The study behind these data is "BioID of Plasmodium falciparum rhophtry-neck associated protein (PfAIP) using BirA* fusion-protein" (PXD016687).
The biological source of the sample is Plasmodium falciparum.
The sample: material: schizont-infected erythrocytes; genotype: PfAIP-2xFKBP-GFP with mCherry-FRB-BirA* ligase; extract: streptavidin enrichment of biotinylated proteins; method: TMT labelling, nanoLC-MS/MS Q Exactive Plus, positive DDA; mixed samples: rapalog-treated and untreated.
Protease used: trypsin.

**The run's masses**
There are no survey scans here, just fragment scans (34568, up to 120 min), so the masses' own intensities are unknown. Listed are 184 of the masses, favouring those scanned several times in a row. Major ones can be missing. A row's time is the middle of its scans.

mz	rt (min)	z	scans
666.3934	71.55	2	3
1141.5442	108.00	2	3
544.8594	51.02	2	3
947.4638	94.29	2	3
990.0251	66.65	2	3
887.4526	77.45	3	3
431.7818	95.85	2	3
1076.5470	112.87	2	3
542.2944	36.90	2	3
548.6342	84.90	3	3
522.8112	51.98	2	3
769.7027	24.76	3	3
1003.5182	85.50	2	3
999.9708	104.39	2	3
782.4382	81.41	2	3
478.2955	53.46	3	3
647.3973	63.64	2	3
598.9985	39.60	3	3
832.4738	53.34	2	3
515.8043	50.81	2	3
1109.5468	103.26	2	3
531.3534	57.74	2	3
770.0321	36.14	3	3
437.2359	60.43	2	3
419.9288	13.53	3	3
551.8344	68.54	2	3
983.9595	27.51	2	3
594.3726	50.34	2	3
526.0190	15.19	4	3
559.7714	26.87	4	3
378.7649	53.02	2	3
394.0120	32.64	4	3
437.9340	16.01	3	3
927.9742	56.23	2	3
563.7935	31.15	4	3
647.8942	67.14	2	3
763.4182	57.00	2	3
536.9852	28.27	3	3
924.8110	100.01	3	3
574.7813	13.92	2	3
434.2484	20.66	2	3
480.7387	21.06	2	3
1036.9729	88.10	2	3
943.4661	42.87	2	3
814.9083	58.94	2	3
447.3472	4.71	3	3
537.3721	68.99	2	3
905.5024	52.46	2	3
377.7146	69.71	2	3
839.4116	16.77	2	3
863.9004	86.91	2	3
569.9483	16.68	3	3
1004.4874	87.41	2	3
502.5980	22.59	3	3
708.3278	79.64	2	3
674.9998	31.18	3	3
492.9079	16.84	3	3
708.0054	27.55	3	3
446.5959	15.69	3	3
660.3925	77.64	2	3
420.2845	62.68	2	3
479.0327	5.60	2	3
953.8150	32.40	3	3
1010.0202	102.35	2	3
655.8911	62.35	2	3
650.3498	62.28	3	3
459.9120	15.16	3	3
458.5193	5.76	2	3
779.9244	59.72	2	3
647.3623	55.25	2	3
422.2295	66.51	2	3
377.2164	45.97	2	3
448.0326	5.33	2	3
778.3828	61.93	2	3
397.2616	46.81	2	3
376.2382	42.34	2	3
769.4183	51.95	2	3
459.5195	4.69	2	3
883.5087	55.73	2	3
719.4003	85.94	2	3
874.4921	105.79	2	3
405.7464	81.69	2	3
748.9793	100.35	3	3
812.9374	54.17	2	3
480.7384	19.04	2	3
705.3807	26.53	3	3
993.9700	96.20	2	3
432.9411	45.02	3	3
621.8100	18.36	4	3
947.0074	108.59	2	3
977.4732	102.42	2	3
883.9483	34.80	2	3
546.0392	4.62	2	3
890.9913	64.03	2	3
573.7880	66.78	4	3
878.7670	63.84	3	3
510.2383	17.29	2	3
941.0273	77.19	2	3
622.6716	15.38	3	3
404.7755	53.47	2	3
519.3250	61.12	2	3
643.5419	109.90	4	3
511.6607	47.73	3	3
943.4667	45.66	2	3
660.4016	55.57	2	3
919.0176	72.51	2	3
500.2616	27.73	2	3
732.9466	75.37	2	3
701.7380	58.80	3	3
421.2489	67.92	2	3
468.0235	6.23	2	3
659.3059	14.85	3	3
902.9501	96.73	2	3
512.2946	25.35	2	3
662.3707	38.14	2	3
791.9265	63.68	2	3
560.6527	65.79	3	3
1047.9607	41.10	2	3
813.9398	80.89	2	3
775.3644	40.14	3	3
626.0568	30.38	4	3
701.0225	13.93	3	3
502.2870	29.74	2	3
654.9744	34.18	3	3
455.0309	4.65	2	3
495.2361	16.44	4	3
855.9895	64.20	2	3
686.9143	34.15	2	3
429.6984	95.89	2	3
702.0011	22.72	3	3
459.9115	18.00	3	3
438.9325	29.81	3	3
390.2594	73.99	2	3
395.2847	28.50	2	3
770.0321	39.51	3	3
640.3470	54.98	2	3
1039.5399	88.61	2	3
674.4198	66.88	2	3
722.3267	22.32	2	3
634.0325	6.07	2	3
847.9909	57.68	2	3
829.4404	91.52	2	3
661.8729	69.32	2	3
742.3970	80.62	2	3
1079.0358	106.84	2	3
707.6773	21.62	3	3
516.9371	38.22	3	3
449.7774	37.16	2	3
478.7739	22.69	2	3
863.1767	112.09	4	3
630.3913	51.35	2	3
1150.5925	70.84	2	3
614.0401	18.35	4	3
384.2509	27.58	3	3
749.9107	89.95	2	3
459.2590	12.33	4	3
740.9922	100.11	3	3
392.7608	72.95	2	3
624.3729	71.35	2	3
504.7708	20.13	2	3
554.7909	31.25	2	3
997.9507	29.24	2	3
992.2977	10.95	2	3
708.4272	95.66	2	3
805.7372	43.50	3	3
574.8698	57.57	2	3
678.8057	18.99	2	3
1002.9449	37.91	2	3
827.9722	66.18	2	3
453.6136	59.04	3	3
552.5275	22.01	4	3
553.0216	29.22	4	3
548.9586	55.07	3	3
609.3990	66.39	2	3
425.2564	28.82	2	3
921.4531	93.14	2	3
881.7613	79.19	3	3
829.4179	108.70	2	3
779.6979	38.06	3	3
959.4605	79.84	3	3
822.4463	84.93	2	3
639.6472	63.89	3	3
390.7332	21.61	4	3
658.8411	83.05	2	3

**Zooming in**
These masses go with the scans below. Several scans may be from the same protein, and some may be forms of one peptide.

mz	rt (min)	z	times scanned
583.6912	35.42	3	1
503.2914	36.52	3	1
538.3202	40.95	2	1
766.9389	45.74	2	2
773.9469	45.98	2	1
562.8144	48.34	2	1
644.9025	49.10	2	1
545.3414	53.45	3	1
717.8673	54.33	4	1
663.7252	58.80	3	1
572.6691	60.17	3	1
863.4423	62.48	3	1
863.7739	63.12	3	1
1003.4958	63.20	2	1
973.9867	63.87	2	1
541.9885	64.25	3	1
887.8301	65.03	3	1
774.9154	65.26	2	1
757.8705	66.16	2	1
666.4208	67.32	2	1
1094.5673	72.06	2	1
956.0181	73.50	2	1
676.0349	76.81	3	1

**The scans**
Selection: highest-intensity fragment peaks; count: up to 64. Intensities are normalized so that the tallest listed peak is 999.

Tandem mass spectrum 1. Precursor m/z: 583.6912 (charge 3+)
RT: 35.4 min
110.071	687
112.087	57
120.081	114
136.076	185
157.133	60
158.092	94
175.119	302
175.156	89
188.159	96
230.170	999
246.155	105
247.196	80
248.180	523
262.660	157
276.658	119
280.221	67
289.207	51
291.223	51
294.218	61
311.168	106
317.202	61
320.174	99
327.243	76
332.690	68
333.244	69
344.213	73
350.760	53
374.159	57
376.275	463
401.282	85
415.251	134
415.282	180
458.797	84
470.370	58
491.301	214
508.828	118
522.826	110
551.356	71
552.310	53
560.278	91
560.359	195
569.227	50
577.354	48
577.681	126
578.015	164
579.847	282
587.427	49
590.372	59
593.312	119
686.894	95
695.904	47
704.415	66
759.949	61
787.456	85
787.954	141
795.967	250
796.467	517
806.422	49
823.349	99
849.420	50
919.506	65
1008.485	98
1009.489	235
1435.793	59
Explained peaks:
376.275: y1 +K[TMT6plex]
491.301: y2 +D
246.155: y2++
590.372: y3 +V
704.415: y4 +N
919.506: y6 +SQ
587.427: b1 +[TMT6plex]-K[TMT6plex]
294.218: b1++
350.760: b2++ +L
415.282: b3++ +E
458.797: b4++ +S
522.826: b5++ +Q
579.847: b6++ +N
686.894: b8++ +VD
577.354: prec-H2O+++
577.681: prec-NH3+++
230.170: intact tag
578.015: prec-NH3+++ isotope
Ranked matches:
* [TMT6plex]-K[TMT6plex]LESQNVDK[TMT6plex] with an M+1 precursor, 99%

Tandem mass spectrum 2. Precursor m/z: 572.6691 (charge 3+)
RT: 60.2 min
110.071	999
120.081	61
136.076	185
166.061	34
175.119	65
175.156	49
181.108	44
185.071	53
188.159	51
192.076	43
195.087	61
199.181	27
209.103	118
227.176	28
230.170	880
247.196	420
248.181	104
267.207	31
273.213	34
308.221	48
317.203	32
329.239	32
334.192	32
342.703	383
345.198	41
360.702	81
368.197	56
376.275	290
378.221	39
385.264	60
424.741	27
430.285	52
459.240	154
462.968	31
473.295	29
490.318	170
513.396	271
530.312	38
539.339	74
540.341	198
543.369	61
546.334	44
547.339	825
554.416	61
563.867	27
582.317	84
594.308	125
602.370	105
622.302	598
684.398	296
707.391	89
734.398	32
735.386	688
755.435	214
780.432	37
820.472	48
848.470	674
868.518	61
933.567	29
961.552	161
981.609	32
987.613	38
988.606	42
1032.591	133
Explained peaks:
376.275: y1 +K[TMT6plex]
490.318: y2 +N
547.339: y3 +G
684.398: y4 +H
342.703: y4++
755.435: y5 +A
378.221: y5++
868.518: y6 +I
981.609: y7 +L
345.198: b1 +[TMT6plex]-D
459.240: b2 +N
622.302: b3 +Y
735.386: b4 +I
848.470: b5 +L
961.552: b6 +I
1032.591: b7 +A
473.295: y2-NH3
530.312: y3-NH3
334.192: y4-NH3++
539.339: y8-NH3++
317.203: a1
594.308: a3
707.391: a4
820.472: a5
181.108: internal-AH-CO
195.087: internal-HG
199.181: internal-IL-CO
209.103: internal-AH
227.176: internal-IL
110.071: immonium H
136.076: immonium Y
230.170: intact tag
Ranked matches:
* [TMT6plex]-DNYILIAHGNK[TMT6plex], 99%

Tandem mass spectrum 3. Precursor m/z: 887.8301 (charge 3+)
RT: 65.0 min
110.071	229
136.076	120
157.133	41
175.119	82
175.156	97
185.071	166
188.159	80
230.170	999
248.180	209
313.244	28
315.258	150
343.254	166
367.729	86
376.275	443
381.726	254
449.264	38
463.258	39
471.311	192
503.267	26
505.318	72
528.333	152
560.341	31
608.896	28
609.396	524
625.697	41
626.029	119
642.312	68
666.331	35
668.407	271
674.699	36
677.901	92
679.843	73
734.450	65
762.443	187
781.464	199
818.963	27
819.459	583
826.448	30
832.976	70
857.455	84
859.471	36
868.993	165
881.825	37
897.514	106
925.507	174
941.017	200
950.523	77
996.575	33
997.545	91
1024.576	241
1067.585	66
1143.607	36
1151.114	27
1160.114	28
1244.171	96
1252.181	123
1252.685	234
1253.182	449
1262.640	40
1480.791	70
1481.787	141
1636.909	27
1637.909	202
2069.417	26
Explained peaks:
376.275: y1 +K[TMT6plex]
505.318: y2 +E
781.464: y4 +LY
997.545: y6 +TD
677.901: y7++ +K[TMT6plex]
1637.909: y10 +PGE
819.459: y10++
868.993: y11++ +V
950.523: y12++ +Y
1067.585: y14++ +PH
1160.114: y16++ +QG
343.254: b1 +[TMT6plex]-I
471.311: b2 +Q
528.333: b3 +G
762.443: b5 +PH
381.726: b5++
925.507: b6 +Y
463.258: b6++
1024.576: b7 +V
832.976: b11++
941.017: b13++ +TD
1143.607: b16++ +LYE
1151.114: y16-H2O++
315.258: a1
734.450: a5
897.514: a6
996.575: a7
881.825: prec-H2O+++
857.455: internal-PGEK[TMT6plex]TD
110.071: immonium H
136.076: immonium Y
230.170: intact tag
Ranked matches:
* [TMT6plex]-IQGPHYVPGEK[TMT6plex]TDLYEK[TMT6plex], 90%

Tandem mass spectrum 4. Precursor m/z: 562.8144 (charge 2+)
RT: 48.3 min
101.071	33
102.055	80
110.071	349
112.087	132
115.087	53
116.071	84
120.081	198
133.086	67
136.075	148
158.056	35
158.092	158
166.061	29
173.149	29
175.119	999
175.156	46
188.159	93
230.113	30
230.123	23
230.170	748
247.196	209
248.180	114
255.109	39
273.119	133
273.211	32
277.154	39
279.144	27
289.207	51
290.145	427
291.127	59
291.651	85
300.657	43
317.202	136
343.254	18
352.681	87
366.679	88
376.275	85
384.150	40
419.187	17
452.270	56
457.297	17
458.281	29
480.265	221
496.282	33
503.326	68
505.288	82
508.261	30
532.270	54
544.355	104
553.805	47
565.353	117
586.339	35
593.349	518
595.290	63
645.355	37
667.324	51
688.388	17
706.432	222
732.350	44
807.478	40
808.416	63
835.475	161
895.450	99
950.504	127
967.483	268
Explained peaks:
175.119: y1 +R
290.145: y2 +D
419.187: y3 +E
532.270: y4 +I
645.355: y5 +L
808.416: y6 +Y
317.202: b1 +[TMT6plex]-S
480.265: b2 +Y
593.349: b3 +L
706.432: b4 +I
835.475: b5 +E
950.504: b6 +D
158.092: y1-NH3
273.119: y2-NH3
289.207: a1
452.270: a2
565.353: a3
807.478: a5
553.805: prec-H2O++
277.154: internal-YL
102.055: immonium E
112.087: immonium R-NH3
136.075: immonium Y
230.170: intact tag
Ranked matches:
* [TMT6plex]-SYLIEDR, 99%

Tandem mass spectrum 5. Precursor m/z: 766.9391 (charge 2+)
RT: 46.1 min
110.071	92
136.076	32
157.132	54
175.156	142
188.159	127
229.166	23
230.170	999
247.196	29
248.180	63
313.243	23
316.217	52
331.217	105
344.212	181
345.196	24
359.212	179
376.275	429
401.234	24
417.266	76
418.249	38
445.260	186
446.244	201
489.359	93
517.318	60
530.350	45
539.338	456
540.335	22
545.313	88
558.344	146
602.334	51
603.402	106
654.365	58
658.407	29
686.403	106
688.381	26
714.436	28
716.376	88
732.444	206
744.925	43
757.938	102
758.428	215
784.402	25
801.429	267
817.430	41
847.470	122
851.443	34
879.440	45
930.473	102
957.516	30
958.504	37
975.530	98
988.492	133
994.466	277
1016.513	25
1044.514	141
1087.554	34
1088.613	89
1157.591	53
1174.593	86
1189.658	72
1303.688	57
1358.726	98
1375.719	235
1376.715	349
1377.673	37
Explained peaks:
376.275: y1 +K[TMT6plex]
489.359: y2 +L
603.402: y3 +N
732.444: y4 +E
847.470: y5 +D
975.530: y6 +Q
1088.613: y7 +L
1189.658: y8 +T
344.212: b1 +[TMT6plex]-N
445.260: b2 +T
558.344: b3 +L
686.403: b4 +Q
801.429: b5 +D
930.473: b6 +E
1044.514: b7 +N
1157.591: b8 +L
714.436: y4-H2O
957.516: y6-H2O
958.504: y6-NH3
540.335: b3-H2O
784.402: b5-NH3
316.217: a1
417.266: a2
530.350: a3
658.407: a4
1016.513: a7
757.938: prec-H2O++
758.428: prec-NH3++
230.170: intact tag
Ranked matches:
* [TMT6plex]-NTLQDENLK[TMT6plex], 99%

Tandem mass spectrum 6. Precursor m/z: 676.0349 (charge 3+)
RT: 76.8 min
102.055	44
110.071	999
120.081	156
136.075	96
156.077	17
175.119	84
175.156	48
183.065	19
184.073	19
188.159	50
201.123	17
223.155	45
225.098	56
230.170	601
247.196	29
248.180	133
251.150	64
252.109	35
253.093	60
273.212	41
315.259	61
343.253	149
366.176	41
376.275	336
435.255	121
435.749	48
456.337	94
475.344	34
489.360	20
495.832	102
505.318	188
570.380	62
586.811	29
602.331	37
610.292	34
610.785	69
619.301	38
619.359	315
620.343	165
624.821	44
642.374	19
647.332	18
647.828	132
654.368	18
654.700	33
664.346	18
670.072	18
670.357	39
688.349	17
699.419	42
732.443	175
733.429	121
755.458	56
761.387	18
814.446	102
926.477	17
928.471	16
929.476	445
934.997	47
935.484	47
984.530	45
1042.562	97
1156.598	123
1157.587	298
Explained peaks:
376.275: y1 +K[TMT6plex]
505.318: y2 +E
619.359: y3 +N
732.443: y4 +L
435.255: y5++ +H
984.530: y6 +N[Deamidated]
343.253: b1 +[TMT6plex]-I
456.337: b2 +L
570.380: b3 +N
699.419: b4 +E
814.446: b5 +D
929.476: b6 +D
1042.562: b7 +I
1157.587: b8 +N[Deamidated]
647.828: b9++ +H
761.387: b11++ +LN
602.331: y3-NH3
315.259: a1
670.357: prec-NH3+++
223.155: internal-HL-CO
225.098: internal-N[Deamidated]H-CO
251.150: internal-HL
253.093: internal-N[Deamidated]H
366.176: internal-IN[Deamidated]H
102.055: immonium E
110.071: immonium H
230.170: intact tag
Ranked matches:
* [TMT6plex]-ILNEDDIN[Deamidated]HLNEK[TMT6plex], 90%
* [TMT6plex]-ILNEDDINHLN[Deamidated]EK[TMT6plex], 10%
Too few site-determining ions to place the modification firmly.

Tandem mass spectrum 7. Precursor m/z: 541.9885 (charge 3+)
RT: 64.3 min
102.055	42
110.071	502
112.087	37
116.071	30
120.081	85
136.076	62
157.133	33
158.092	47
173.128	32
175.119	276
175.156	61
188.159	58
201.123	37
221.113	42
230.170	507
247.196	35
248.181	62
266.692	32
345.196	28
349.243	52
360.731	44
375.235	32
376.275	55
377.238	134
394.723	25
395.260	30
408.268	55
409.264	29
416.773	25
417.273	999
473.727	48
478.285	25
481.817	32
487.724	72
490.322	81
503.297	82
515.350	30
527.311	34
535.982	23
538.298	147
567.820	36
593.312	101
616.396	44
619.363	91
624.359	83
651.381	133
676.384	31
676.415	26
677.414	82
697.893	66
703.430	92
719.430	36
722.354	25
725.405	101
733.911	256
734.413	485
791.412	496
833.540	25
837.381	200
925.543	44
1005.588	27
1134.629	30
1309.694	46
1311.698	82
Explained peaks:
175.119: y1 +R
266.692: y2++ +K[TMT6plex]
360.731: y4++ +ST
833.540: y5 +I
417.273: y5++
1005.588: y7 +GD
503.297: y7++
1134.629: y8 +E
567.820: y8++
624.359: y9++ +L
377.238: b1 +[TMT6plex]-F
490.322: b2 +L
619.363: b3 +E
676.384: b4 +G
791.412: b5 +D
158.092: y1-NH3
515.350: y2-NH3
616.396: y3-NH3
703.430: y4-NH3
408.268: y5-H2O++
349.243: a1
535.982: prec-H2O+++
173.128: internal-IS-CO
201.123: internal-IS
102.055: immonium E
112.087: immonium R-NH3
120.081: immonium F
230.170: intact tag
Ranked matches:
* [TMT6plex]-FLEGDISTK[TMT6plex]R, 99%

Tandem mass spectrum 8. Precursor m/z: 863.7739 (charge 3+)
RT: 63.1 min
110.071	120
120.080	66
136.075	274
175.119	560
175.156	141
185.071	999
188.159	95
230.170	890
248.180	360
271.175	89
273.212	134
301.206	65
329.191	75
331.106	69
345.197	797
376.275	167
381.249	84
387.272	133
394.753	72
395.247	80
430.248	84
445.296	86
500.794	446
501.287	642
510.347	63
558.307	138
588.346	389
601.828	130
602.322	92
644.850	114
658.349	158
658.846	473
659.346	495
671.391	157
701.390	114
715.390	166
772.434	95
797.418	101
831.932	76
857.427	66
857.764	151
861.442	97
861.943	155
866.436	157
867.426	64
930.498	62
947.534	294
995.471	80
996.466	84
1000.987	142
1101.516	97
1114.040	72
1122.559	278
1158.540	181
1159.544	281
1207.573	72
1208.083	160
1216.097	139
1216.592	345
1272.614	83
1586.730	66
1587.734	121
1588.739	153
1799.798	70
Explained peaks:
175.119: y1 +R
387.272: y3 +VI
588.346: y5 +SN
866.436: y7 +YD
995.471: y8 +E
1158.540: y9 +Y
1586.730: y13
345.197: b1 +[TMT6plex]-N[Deamidated]
395.247: b3++ +SK[TMT6plex]
501.287: b5++ +PD
601.828: b7++ +SN
658.846: b8++ +N
715.390: b9++ +I
861.442: b11++ +YE
271.175: y2-NH3
857.427: prec-NH3+++
136.075: immonium Y
230.170: intact tag
659.346: b8++ isotope
857.764: prec-NH3+++ isotope
861.943: b11++ isotope
996.466: y8 isotope
1159.544: y9 isotope
1587.734: y13 isotope
1588.739: y13 2nd isotope
Ranked matches:
* [TMT6plex]-N[Deamidated]SK[TMT6plex]PDSNNIYEYDSNVIR with an M+2 precursor, 50%
* [TMT6plex]-NSK[TMT6plex]PDSN[Deamidated]NIYEYDSNVIR with an M+2 precursor, 35%

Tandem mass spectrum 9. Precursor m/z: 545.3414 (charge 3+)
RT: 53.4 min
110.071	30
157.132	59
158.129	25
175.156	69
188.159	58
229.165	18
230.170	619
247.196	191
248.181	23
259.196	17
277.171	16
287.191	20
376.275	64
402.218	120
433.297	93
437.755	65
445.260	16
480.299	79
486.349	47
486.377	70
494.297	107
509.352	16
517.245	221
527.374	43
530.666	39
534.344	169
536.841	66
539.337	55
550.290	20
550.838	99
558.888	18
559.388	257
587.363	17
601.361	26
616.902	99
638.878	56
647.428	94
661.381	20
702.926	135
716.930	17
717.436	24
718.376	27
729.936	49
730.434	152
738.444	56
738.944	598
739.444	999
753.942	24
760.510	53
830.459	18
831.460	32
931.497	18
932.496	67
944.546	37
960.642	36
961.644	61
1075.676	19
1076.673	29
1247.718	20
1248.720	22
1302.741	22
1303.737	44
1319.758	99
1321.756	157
Explained peaks:
376.275: y1 +K[TMT6plex]
433.297: y2 +G
534.344: y3 +T
647.428: y4 +L
760.510: y5 +L
559.388: y6++ +K[TMT6plex]
616.902: y7++ +D
287.191: b1 +[TMT6plex]-G
402.218: b2 +D
517.245: b3 +D
437.755: b4++ +K[TMT6plex]
494.297: b5++ +L
550.838: b6++ +L
601.361: b7++ +T
259.196: a1
539.337: prec-H2O+++
230.170: intact tag
Ranked matches:
* [TMT6plex]-GDDK[TMT6plex]LLTGK[TMT6plex], 99%

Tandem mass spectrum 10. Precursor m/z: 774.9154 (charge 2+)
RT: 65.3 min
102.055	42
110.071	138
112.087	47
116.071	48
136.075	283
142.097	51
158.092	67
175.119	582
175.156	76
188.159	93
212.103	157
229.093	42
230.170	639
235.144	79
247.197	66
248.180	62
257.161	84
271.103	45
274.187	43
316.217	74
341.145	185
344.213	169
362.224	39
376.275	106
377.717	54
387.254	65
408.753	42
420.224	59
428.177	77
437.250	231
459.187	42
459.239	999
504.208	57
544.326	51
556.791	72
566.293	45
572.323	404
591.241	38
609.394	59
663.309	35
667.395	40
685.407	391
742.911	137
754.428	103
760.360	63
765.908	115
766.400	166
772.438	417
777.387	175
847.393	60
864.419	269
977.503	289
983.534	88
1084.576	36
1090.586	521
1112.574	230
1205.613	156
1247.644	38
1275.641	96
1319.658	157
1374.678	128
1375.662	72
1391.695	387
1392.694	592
Explained peaks:
175.119: y1 +R
274.187: y2 +V
437.250: y3 +Y
566.293: y4 +E
777.387: y6 +PN
864.419: y7 +S
977.503: y8 +I
1090.586: y9 +I
1205.613: y10 +D
344.213: b1 +[TMT6plex]-N
459.239: b2 +D
572.323: b3 +I
685.407: b4 +I
772.438: b5 +S
983.534: b7 +PN
1112.574: b8 +E
1275.641: b9 +Y
158.092: y1-NH3
257.161: y2-NH3
420.224: y3-NH3
663.309: y5-NH3
760.360: y6-NH3
847.393: y7-NH3
667.395: b4-H2O
754.428: b5-H2O
316.217: a1
544.326: a3
1084.576: a8
1247.644: a9
765.908: prec-H2O++
766.400: prec-NH3++
212.103: internal-PN
341.145: internal-PNE
428.177: internal-SPNE
504.208: internal-PNEY
102.055: immonium E
112.087: immonium R-NH3
136.075: immonium Y
230.170: intact tag
Ranked matches:
* [TMT6plex]-NDIISPNEYVR, 99%

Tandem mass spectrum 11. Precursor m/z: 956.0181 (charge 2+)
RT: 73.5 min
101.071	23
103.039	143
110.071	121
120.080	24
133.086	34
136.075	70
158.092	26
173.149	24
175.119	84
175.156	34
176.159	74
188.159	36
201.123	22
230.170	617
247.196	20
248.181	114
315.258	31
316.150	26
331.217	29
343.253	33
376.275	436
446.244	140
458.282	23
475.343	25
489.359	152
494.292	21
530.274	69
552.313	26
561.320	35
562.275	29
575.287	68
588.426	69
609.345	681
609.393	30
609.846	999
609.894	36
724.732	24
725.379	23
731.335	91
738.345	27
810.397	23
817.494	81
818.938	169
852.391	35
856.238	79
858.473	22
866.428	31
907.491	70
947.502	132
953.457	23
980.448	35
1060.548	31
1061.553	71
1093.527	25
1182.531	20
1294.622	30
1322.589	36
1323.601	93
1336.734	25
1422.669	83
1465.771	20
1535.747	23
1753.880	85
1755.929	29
Explained peaks:
376.275: y1 +K[TMT6plex]
489.359: y2 +I
588.426: y3 +V
1336.734: y9
1465.771: y10 +E
331.217: b1 +[TMT6plex]-T
446.244: b2 +D
575.287: b3 +E
738.345: b4 +Y
852.391: b5 +N
980.448: b6 +Q
1093.527: b7 +I
1323.601: b9 +N[Deamidated]D
1422.669: b10 +V
1535.747: b11 +I
947.502: prec-NH3++
101.071: immonium Q
136.075: immonium Y
230.170: intact tag
Ranked matches:
* [TMT6plex]-TDEYNQIN[Deamidated]DVIK[TMT6plex], 50%
* [TMT6plex]-TDEYNQ[Deamidated]INDVIK[TMT6plex], 15%
* [TMT6plex]-TDEYNQINDVIK[TMT6plex] with an M+1 precursor, 10%

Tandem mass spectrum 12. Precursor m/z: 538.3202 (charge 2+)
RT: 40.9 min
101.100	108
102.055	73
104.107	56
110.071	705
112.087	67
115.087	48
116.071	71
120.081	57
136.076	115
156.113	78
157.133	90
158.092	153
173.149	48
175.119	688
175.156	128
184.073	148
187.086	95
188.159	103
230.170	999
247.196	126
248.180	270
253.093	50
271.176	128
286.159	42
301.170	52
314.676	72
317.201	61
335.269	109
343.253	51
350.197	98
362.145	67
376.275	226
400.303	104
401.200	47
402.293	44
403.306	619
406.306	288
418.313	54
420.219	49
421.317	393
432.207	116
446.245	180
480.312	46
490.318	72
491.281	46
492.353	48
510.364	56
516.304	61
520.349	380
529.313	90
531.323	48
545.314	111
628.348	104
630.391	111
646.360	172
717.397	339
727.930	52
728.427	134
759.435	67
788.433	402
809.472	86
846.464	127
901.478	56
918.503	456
Explained peaks:
175.119: y1 +R
531.323: y5
630.391: y6 +V
759.435: y7 +E
317.201: b1 +[TMT6plex]-S
446.245: b2 +E
545.314: b3 +V
646.360: b4 +T
717.397: b5 +A
788.433: b6 +A
158.092: y1-NH3
271.176: y2-NH3
628.348: b4-H2O
529.313: prec-H2O++
401.200: internal-EVTA
102.055: immonium E
112.087: immonium R-NH3
230.170: intact tag
Ranked matches:
* [TMT6plex]-SEVTAALR, 99%

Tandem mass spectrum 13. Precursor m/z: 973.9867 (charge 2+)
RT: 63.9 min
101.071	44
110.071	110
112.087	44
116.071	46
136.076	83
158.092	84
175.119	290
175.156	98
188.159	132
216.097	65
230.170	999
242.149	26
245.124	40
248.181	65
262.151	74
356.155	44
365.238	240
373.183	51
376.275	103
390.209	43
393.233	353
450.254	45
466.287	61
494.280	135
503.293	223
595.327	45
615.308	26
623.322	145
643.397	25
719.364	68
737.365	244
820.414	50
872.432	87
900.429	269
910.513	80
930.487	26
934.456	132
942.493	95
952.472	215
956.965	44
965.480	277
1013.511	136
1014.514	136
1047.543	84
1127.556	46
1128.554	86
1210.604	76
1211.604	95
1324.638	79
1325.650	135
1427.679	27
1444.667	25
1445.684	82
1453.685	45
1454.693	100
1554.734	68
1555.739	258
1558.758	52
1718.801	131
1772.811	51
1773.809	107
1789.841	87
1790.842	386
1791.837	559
Explained peaks:
175.119: y1 +R
262.151: y2 +S
390.209: y3 +Q
503.293: y4 +L
719.364: y6 +SE
820.414: y7 +T
934.456: y8 +N
1047.543: y9 +I
1210.604: y10 +Y
1324.638: y11 +N
1453.685: y12 +E
1554.734: y13 +T
393.233: b1 +[TMT6plex]-Y
494.280: b2 +T
623.322: b3 +E
737.365: b4 +N
900.429: b5 +Y
1013.511: b6 +I
1127.556: b7 +N
1444.667: b10 +TSE
158.092: y1-NH3
245.124: y2-NH3
373.183: y3-NH3
615.308: y5-NH3
365.238: a1
466.287: a2
595.327: a3
872.432: a5
216.097: internal-NT
242.149: internal-LQ
101.071: immonium Q
112.087: immonium R-NH3
136.076: immonium Y
230.170: intact tag
1014.514: b6 isotope
1211.604: y10 isotope
Ranked matches:
* [TMT6plex]-YTENYINTSELQSR, 99%

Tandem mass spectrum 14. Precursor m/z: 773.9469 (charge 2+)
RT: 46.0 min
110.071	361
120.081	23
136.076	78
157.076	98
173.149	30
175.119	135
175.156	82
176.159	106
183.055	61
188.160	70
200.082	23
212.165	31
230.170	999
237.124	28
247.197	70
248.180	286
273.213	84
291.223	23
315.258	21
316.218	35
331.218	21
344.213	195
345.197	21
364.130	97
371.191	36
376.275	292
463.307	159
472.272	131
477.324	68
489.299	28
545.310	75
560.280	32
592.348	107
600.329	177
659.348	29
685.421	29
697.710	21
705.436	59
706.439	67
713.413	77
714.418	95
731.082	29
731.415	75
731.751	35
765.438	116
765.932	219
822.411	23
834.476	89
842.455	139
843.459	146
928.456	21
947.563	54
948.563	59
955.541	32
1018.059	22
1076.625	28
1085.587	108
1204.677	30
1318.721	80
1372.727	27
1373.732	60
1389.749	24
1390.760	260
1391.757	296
Explained peaks:
376.275: y1 +K[TMT6plex]
463.307: y2 +S
592.348: y3 +E
705.436: y4 +I
834.476: y5 +E
947.563: y6 +I
344.213: b1 +[TMT6plex]-N
472.272: b2 +Q
600.329: b3 +Q
713.413: b4 +I
842.455: b5 +E
955.541: b6 +I
316.218: a1
685.421: a4
765.438: prec-NH3++
371.191: internal-QIE
230.170: intact tag
843.459: b5 isotope
948.563: y6 isotope
Ranked matches:
* [TMT6plex]-NQQIEIESK[TMT6plex], 99%

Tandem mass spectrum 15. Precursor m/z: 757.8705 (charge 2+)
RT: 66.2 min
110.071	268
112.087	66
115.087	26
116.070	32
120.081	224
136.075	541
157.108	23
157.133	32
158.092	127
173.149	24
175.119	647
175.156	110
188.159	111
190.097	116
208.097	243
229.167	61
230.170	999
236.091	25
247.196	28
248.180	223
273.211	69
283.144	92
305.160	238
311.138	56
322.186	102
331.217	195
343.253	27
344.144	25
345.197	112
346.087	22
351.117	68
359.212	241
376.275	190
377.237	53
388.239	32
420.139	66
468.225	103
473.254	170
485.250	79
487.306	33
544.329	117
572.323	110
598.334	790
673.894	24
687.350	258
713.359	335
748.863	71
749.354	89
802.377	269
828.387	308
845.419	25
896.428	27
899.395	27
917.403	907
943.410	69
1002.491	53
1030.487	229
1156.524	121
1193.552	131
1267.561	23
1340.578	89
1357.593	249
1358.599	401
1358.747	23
Explained peaks:
175.119: y1 +R
322.186: y2 +F
485.250: y3 +Y
598.334: y4 +I
713.359: y5 +D
828.387: y6 +D
943.410: y7 +D
1156.524: y9 +NV
359.212: b1 +[TMT6plex]-E
473.254: b2 +N
572.323: b3 +V
687.350: b4 +D
802.377: b5 +D
917.403: b6 +D
1030.487: b7 +I
1193.552: b8 +Y
157.108: y1-H2O
158.092: y1-NH3
305.160: y2-NH3
468.225: y3-NH3
899.395: b6-H2O
331.217: a1
544.329: a3
1002.491: a7
748.863: prec-H2O++
749.354: prec-NH3++
283.144: internal-YF-CO
311.138: internal-YF
344.144: internal-DDI
346.087: internal-DDD
112.087: immonium R-NH3
120.081: immonium F
136.075: immonium Y
230.170: intact tag
Ranked matches:
* [TMT6plex]-ENVDDDIYFR, 99%

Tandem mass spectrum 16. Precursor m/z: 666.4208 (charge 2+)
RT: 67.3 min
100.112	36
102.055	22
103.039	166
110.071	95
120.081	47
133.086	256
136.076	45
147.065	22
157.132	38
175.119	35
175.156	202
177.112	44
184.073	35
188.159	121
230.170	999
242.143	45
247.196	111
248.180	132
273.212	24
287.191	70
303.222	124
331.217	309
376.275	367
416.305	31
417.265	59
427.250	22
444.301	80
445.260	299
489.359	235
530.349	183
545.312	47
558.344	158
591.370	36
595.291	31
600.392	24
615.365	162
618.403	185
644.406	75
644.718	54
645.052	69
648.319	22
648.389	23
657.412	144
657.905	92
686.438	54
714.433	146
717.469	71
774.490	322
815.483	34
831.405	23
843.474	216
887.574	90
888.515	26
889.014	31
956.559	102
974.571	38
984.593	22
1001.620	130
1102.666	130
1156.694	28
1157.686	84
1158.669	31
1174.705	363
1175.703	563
Explained peaks:
376.275: y1 +K[TMT6plex]
489.359: y2 +L
618.403: y3 +E
717.469: y4 +V
774.490: y5 +G
887.574: y6 +I
1001.620: y7 +N
331.217: b1 +[TMT6plex]-T
445.260: b2 +N
558.344: b3 +I
615.365: b4 +G
714.433: b5 +V
843.474: b6 +E
956.559: b7 +L
600.392: y3-H2O
984.593: y7-NH3
427.250: b2-H2O
303.222: a1
417.265: a2
530.349: a3
686.438: a5
815.483: a6
657.412: prec-H2O++
657.905: prec-NH3++
102.055: immonium E
230.170: intact tag
Ranked matches:
* [TMT6plex]-TNIGVELK[TMT6plex], 99%

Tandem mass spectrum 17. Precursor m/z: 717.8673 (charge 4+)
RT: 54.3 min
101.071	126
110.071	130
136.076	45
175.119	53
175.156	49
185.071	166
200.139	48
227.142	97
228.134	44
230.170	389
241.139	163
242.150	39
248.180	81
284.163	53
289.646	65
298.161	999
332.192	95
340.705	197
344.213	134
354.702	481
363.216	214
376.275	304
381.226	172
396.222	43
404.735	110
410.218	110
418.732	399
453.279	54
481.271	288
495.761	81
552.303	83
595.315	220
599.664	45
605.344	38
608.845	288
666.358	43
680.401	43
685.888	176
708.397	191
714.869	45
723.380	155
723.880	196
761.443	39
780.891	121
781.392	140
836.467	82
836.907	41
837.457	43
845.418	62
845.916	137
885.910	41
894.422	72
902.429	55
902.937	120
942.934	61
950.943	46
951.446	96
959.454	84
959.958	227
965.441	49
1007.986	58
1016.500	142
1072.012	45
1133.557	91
Explained peaks:
376.275: y1 +K[TMT6plex]
605.344: y3 +ND
761.443: y4 +R
381.226: y4++
495.761: y6++ +ND
552.303: y7++ +L
608.845: y8++ +L
666.358: y9++ +D
723.380: y10++ +N
780.891: y11++ +D
845.418: y12++ +E
902.429: y13++ +N
959.454: y14++ +N
344.213: b1 +[TMT6plex]-N
481.271: b2 +H
241.139: b2++
595.315: b3 +N
298.161: b3++
708.397: b4 +L
354.702: b4++
418.732: b5++ +Q
714.869: y10-NH3++
836.907: y12-NH3++
950.943: y14-NH3++
289.646: b3-NH3++
410.218: b5-NH3++
453.279: a2
680.401: a4
200.139: internal-NL-CO
228.134: internal-NL
242.150: internal-LQ
101.071: immonium Q
110.071: immonium H
230.170: intact tag
723.880: y10++ isotope
781.392: y11++ isotope
845.916: y12++ isotope
902.937: y13++ isotope
951.446: y14-NH3++ isotope
959.958: y14++ isotope
Ranked matches:
* [TMT6plex]-NHNLQLNNEDNDLLNDRNDK[TMT6plex] with an M+2 precursor, 65%
* [TMT6plex]-NHNLQLN[Deamidated]NEDNDLLNDRNDK[TMT6plex] with an M+1 precursor, 15%
* [TMT6plex]-NHNLQLNN[Deamidated]EDNDLLNDRNDK[TMT6plex] with an M+1 precursor, 15%
The extra dalton could be deamidation or an isotope peak.

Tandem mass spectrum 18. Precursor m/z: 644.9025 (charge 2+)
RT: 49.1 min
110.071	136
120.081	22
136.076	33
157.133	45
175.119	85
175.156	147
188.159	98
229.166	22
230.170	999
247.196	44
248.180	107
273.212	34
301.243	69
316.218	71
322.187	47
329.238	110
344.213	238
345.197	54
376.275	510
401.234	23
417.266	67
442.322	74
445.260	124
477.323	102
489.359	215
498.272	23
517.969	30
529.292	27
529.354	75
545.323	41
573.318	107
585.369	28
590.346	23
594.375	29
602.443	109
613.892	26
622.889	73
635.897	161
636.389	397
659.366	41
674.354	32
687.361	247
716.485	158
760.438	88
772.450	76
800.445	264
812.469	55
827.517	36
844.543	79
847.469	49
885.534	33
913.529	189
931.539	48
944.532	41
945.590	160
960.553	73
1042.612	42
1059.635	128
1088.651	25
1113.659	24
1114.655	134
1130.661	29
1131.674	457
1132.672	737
Explained peaks:
376.275: y1 +K[TMT6plex]
489.359: y2 +L
602.443: y3 +L
716.485: y4 +N
844.543: y5 +Q
945.590: y6 +T
344.213: b1 +[TMT6plex]-N
445.260: b2 +T
573.318: b3 +Q
687.361: b4 +N
800.445: b5 +L
913.529: b6 +L
827.517: y5-NH3
316.218: a1
417.266: a2
545.323: a3
659.366: a4
772.450: a5
885.534: a6
635.897: prec-H2O++
636.389: prec-NH3++
230.170: intact tag
Ranked matches:
* [TMT6plex]-NTQNLLK[TMT6plex], 90%

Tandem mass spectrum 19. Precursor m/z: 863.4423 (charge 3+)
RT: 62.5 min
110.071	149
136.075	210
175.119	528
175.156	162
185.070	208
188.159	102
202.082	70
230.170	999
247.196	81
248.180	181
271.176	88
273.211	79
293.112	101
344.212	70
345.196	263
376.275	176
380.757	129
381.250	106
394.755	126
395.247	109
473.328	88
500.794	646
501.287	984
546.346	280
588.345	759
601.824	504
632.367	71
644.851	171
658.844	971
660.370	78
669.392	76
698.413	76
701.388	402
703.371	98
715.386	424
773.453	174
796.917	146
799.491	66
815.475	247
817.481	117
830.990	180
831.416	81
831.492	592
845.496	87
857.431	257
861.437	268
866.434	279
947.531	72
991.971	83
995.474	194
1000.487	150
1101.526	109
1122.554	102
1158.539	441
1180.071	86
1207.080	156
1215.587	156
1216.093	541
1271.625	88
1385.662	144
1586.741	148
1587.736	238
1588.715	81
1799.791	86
Explained peaks:
175.119: y1 +R
588.345: y5
703.371: y6 +D
866.434: y7 +Y
995.474: y8 +E
1158.539: y9 +Y
1271.625: y10 +I
1385.662: y11 +N
1586.741: y13 +SN
345.196: b1 +[TMT6plex]-N[Deamidated]
395.247: b3++ +SK[TMT6plex]
501.287: b5++ +PD
601.824: b7++ +SN
658.844: b8++ +N
715.386: b9++ +I
796.917: b10++ +Y
861.437: b11++ +E
1000.487: b13++ +YD
271.176: y2-NH3
991.971: b13-NH3++
857.431: prec-NH3+++
202.082: internal-SN
293.112: internal-YE
136.075: immonium Y
230.170: intact tag
1587.736: y13 isotope
Ranked matches:
* [TMT6plex]-N[Deamidated]SK[TMT6plex]PDSNNIYEYDSNVIR with an M+1 precursor, 90%

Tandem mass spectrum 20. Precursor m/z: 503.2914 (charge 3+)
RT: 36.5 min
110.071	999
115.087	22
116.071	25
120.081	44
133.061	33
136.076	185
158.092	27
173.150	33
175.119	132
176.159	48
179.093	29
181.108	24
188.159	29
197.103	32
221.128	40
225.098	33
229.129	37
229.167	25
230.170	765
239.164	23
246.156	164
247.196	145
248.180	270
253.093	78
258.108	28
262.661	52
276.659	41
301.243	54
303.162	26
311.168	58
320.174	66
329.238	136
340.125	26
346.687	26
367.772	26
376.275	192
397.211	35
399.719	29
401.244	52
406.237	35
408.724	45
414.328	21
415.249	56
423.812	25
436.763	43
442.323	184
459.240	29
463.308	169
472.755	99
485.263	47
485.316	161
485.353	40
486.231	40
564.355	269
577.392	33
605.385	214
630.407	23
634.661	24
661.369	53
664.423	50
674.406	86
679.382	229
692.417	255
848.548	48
Explained peaks:
376.275: y1 +K[TMT6plex]
463.308: y2 +S
564.355: y3 +T
679.382: y4 +D
408.724: y5++ +H
329.238: b1 +[TMT6plex]-V
442.323: b2 +L
605.385: b3 +Y
692.417: b4 +S
472.755: b6++ +HD
661.369: y4-H2O
399.719: y5-H2O++
674.406: b4-H2O
406.237: b5-H2O++
301.243: a1
414.328: a2
577.392: a3
664.423: a4
197.103: internal-SH-CO
225.098: internal-SH
253.093: internal-HD
340.125: internal-SHD
110.071: immonium H
136.076: immonium Y
230.170: intact tag
Ranked matches:
* [TMT6plex]-VLYSHDTSK[TMT6plex], 99%

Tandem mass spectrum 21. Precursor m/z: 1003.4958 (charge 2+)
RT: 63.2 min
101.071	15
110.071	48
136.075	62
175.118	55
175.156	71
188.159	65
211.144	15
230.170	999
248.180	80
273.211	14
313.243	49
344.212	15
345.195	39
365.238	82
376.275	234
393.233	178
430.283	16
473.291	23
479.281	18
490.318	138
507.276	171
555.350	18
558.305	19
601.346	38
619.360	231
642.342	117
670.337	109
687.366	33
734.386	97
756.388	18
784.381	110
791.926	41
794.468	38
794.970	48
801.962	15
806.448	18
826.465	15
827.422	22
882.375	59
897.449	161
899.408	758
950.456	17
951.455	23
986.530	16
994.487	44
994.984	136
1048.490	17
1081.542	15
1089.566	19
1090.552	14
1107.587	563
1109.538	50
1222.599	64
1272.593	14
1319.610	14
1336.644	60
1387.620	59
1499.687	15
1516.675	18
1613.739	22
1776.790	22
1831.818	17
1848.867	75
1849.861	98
Explained peaks:
376.275: y1 +K[TMT6plex]
490.318: y2 +N
619.360: y3 +E
734.386: y4 +D
897.449: y5 +Y
1107.587: y7 +PI
1336.644: y9 +ND
393.233: b1 +[TMT6plex]-Y
507.276: b2 +N
670.337: b3 +Y
784.381: b4 +N
899.408: b5 +D
1109.538: b7 +PI
1516.675: b10 +YDE
473.291: y2-NH3
601.346: y3-H2O
1089.566: y7-H2O
1090.552: y7-NH3
882.375: b5-NH3
365.238: a1
479.281: a2
642.342: a3
756.388: a4
1081.542: a7
994.487: prec-H2O++
994.984: prec-NH3++
211.144: internal-PI
136.075: immonium Y
230.170: intact tag
Ranked matches:
* [TMT6plex]-YNYNDPIYDENK[TMT6plex], 99%

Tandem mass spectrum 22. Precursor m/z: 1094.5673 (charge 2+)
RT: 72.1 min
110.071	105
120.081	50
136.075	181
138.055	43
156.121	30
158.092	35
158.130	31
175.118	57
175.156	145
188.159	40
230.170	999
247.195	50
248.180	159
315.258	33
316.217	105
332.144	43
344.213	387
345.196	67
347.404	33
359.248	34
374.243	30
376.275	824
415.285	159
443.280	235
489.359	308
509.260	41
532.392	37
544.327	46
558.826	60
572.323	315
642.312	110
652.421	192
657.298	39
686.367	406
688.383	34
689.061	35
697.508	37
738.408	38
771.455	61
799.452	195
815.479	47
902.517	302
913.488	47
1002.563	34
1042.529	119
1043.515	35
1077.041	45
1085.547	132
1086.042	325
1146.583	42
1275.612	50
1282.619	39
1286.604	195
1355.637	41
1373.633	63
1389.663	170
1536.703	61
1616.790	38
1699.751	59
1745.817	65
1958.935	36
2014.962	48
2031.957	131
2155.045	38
Explained peaks:
376.275: y1 +K[TMT6plex]
489.359: y2 +I
652.421: y3 +Y
815.479: y4 +Y
902.517: y5 +S
1146.583: y7 +ED
1275.612: y8 +E
1389.663: y9 +N
1616.790: y11 +NI
1745.817: y12 +E
344.213: b1 +[TMT6plex]-N
443.280: b2 +V
572.323: b3 +E
686.367: b4 +N
799.452: b5 +I
913.488: b6 +N
1042.529: b7 +E
1286.604: b9 +ED
1373.633: b10 +S
1536.703: b11 +Y
1699.751: b12 +Y
359.248: y1-NH3
1355.637: b10-H2O
316.217: a1
415.285: a2
544.327: a3
771.455: a5
1085.547: prec-H2O++
1086.042: prec-NH3++
136.075: immonium Y
230.170: intact tag
Ranked matches:
* [TMT6plex]-NVENINEEDSYYIK[TMT6plex], 99%

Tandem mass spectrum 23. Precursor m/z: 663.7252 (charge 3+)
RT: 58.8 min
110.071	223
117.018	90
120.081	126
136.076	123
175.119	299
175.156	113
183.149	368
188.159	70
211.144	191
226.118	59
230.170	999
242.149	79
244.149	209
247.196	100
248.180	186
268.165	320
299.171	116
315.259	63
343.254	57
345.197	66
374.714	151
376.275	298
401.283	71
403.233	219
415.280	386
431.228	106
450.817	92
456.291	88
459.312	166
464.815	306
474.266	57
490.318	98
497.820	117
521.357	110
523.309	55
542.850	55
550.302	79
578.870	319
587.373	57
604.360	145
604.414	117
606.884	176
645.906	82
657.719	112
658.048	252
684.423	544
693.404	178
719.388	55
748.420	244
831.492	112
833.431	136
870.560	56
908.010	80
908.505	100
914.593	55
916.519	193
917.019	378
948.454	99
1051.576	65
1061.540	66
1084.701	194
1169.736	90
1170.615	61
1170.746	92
Explained peaks:
376.275: y1 +K[TMT6plex]
490.318: y2 +N
604.360: y3 +N
719.388: y4 +D
833.431: y5 +N
948.454: y6 +D
1061.540: y7 +I
343.254: b1 +[TMT6plex]-I
415.280: b3++ +K[TMT6plex]E
464.815: b4++ +V
521.357: b5++ +I
578.870: b6++ +D
693.404: b8++ +ND
315.259: a1
657.719: prec-H2O+++
658.048: prec-NH3+++
230.170: intact tag
Ranked matches:
* [TMT6plex]-IK[TMT6plex]EVIDNDNNK[TMT6plex], 99%

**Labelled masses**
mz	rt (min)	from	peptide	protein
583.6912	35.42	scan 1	[TMT6plex]-K[TMT6plex]LESQNVDK[TMT6plex] with an M+1 precursor	Coatomer subunit beta, putative (Q8ILG6)
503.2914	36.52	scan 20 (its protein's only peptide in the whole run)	[TMT6plex]-VLYSHDTSK[TMT6plex]	Transmembrane emp24 domain-containing protein, putative (A0A5K1K8K6) (rests on one peptide)
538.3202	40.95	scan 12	[TMT6plex]-SEVTAALR	Elongation factor 2 (Q9NDT2)
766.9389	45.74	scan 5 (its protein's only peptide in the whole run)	[TMT6plex]-NTLQDENLK[TMT6plex]	Heat shock 70 kDa protein (K7NTP5) (rests on one peptide)
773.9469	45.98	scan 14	[TMT6plex]-NQQIEIESK[TMT6plex]	PFC0270w protein (Q689C6)
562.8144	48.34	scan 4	[TMT6plex]-SYLIEDR	Protein transport protein Sec24A (C0H5J6)
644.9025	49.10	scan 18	[TMT6plex]-NTQNLLK[TMT6plex]	Uncharacterized protein (Q8I3J7)
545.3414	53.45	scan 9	[TMT6plex]-GDDK[TMT6plex]LLTGK[TMT6plex]	Elongation factor 2 (Q9NDT2)
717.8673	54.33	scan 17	[TMT6plex]-NHNLQLNNEDNDLLNDRNDK[TMT6plex] with an M+2 precursor (uncertain)	TOM1-like protein, putative (Q8IEN8)
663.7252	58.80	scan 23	[TMT6plex]-IK[TMT6plex]EVIDNDNNK[TMT6plex]	Uncharacterized protein (C0H4K3)
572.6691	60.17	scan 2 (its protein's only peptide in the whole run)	[TMT6plex]-DNYILIAHGNK[TMT6plex]	WD repeat-containing protein 70, putative (Q8IJ73) (rests on one peptide)
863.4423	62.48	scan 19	[TMT6plex]-N[Deamidated]SK[TMT6plex]PDSNNIYEYDSNVIR with an M+1 precursor	Coatomer subunit beta, putative (Q8ILG6)
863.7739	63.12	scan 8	[TMT6plex]-N[Deamidated]SK[TMT6plex]PDSNNIYEYDSNVIR with an M+2 precursor (uncertain)	Coatomer subunit beta, putative (Q8ILG6)
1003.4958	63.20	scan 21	[TMT6plex]-YNYNDPIYDENK[TMT6plex]	Coatomer subunit beta, putative (Q8ILG6)
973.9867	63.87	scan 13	[TMT6plex]-YTENYINTSELQSR	Uncharacterized protein (Q8I3J7)
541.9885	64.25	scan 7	[TMT6plex]-FLEGDISTK[TMT6plex]R	Coatomer subunit beta, putative (Q8ILG6)
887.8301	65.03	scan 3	[TMT6plex]-IQGPHYVPGEK[TMT6plex]TDLYEK[TMT6plex]	Elongation factor 2 (Q9NDT2)
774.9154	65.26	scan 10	[TMT6plex]-NDIISPNEYVR	Coatomer subunit beta, putative (Q8ILG6)
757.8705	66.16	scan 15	[TMT6plex]-ENVDDDIYFR	Coatomer subunit beta, putative (Q8ILG6)
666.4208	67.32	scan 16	[TMT6plex]-TNIGVELK[TMT6plex]	Elongation factor 2 (Q9NDT2)
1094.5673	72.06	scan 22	[TMT6plex]-NVENINEEDSYYIK[TMT6plex]	Uncharacterized protein (C0H4K3)
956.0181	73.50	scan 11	[TMT6plex]-TDEYNQIN[Deamidated]DVIK[TMT6plex] (uncertain)	PFC0270w protein (Q689C6), if the peptide is right
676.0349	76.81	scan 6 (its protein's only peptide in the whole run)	[TMT6plex]-ILNEDDIN[Deamidated]HLNEK[TMT6plex] (site uncertain)	Uncharacterized protein (Q8IHW8) (rests on one peptide)

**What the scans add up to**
- Scans 1, 7, 8, 10, 15, 19 and 21: 6 peptides of Coatomer subunit beta, putative (PF3D7_1429800, Q8ILG6). These scans cover residues 30-38, 108-118, 184-193, 296-307, 892-909 and 1027-1036 of its 1370 residues.
- Scans 3, 9, 12 and 16: 4 peptides of Elongation factor 2 (Q9NDT2). These scans cover residues 78-85, 262-278 and 374-390 of its 753 residues.
- Scans 13 and 18: 2 peptides of Uncharacterized protein (PF3D7_0526800, Q8I3J7). These scans cover residues 258-271 and 289-295 of its 368 residues.
- Scans 22 and 23: 2 peptides of Uncharacterized protein (PF3D7_0704000, C0H4K3). These scans cover residues 99-112 and 748-758 of its 3268 residues.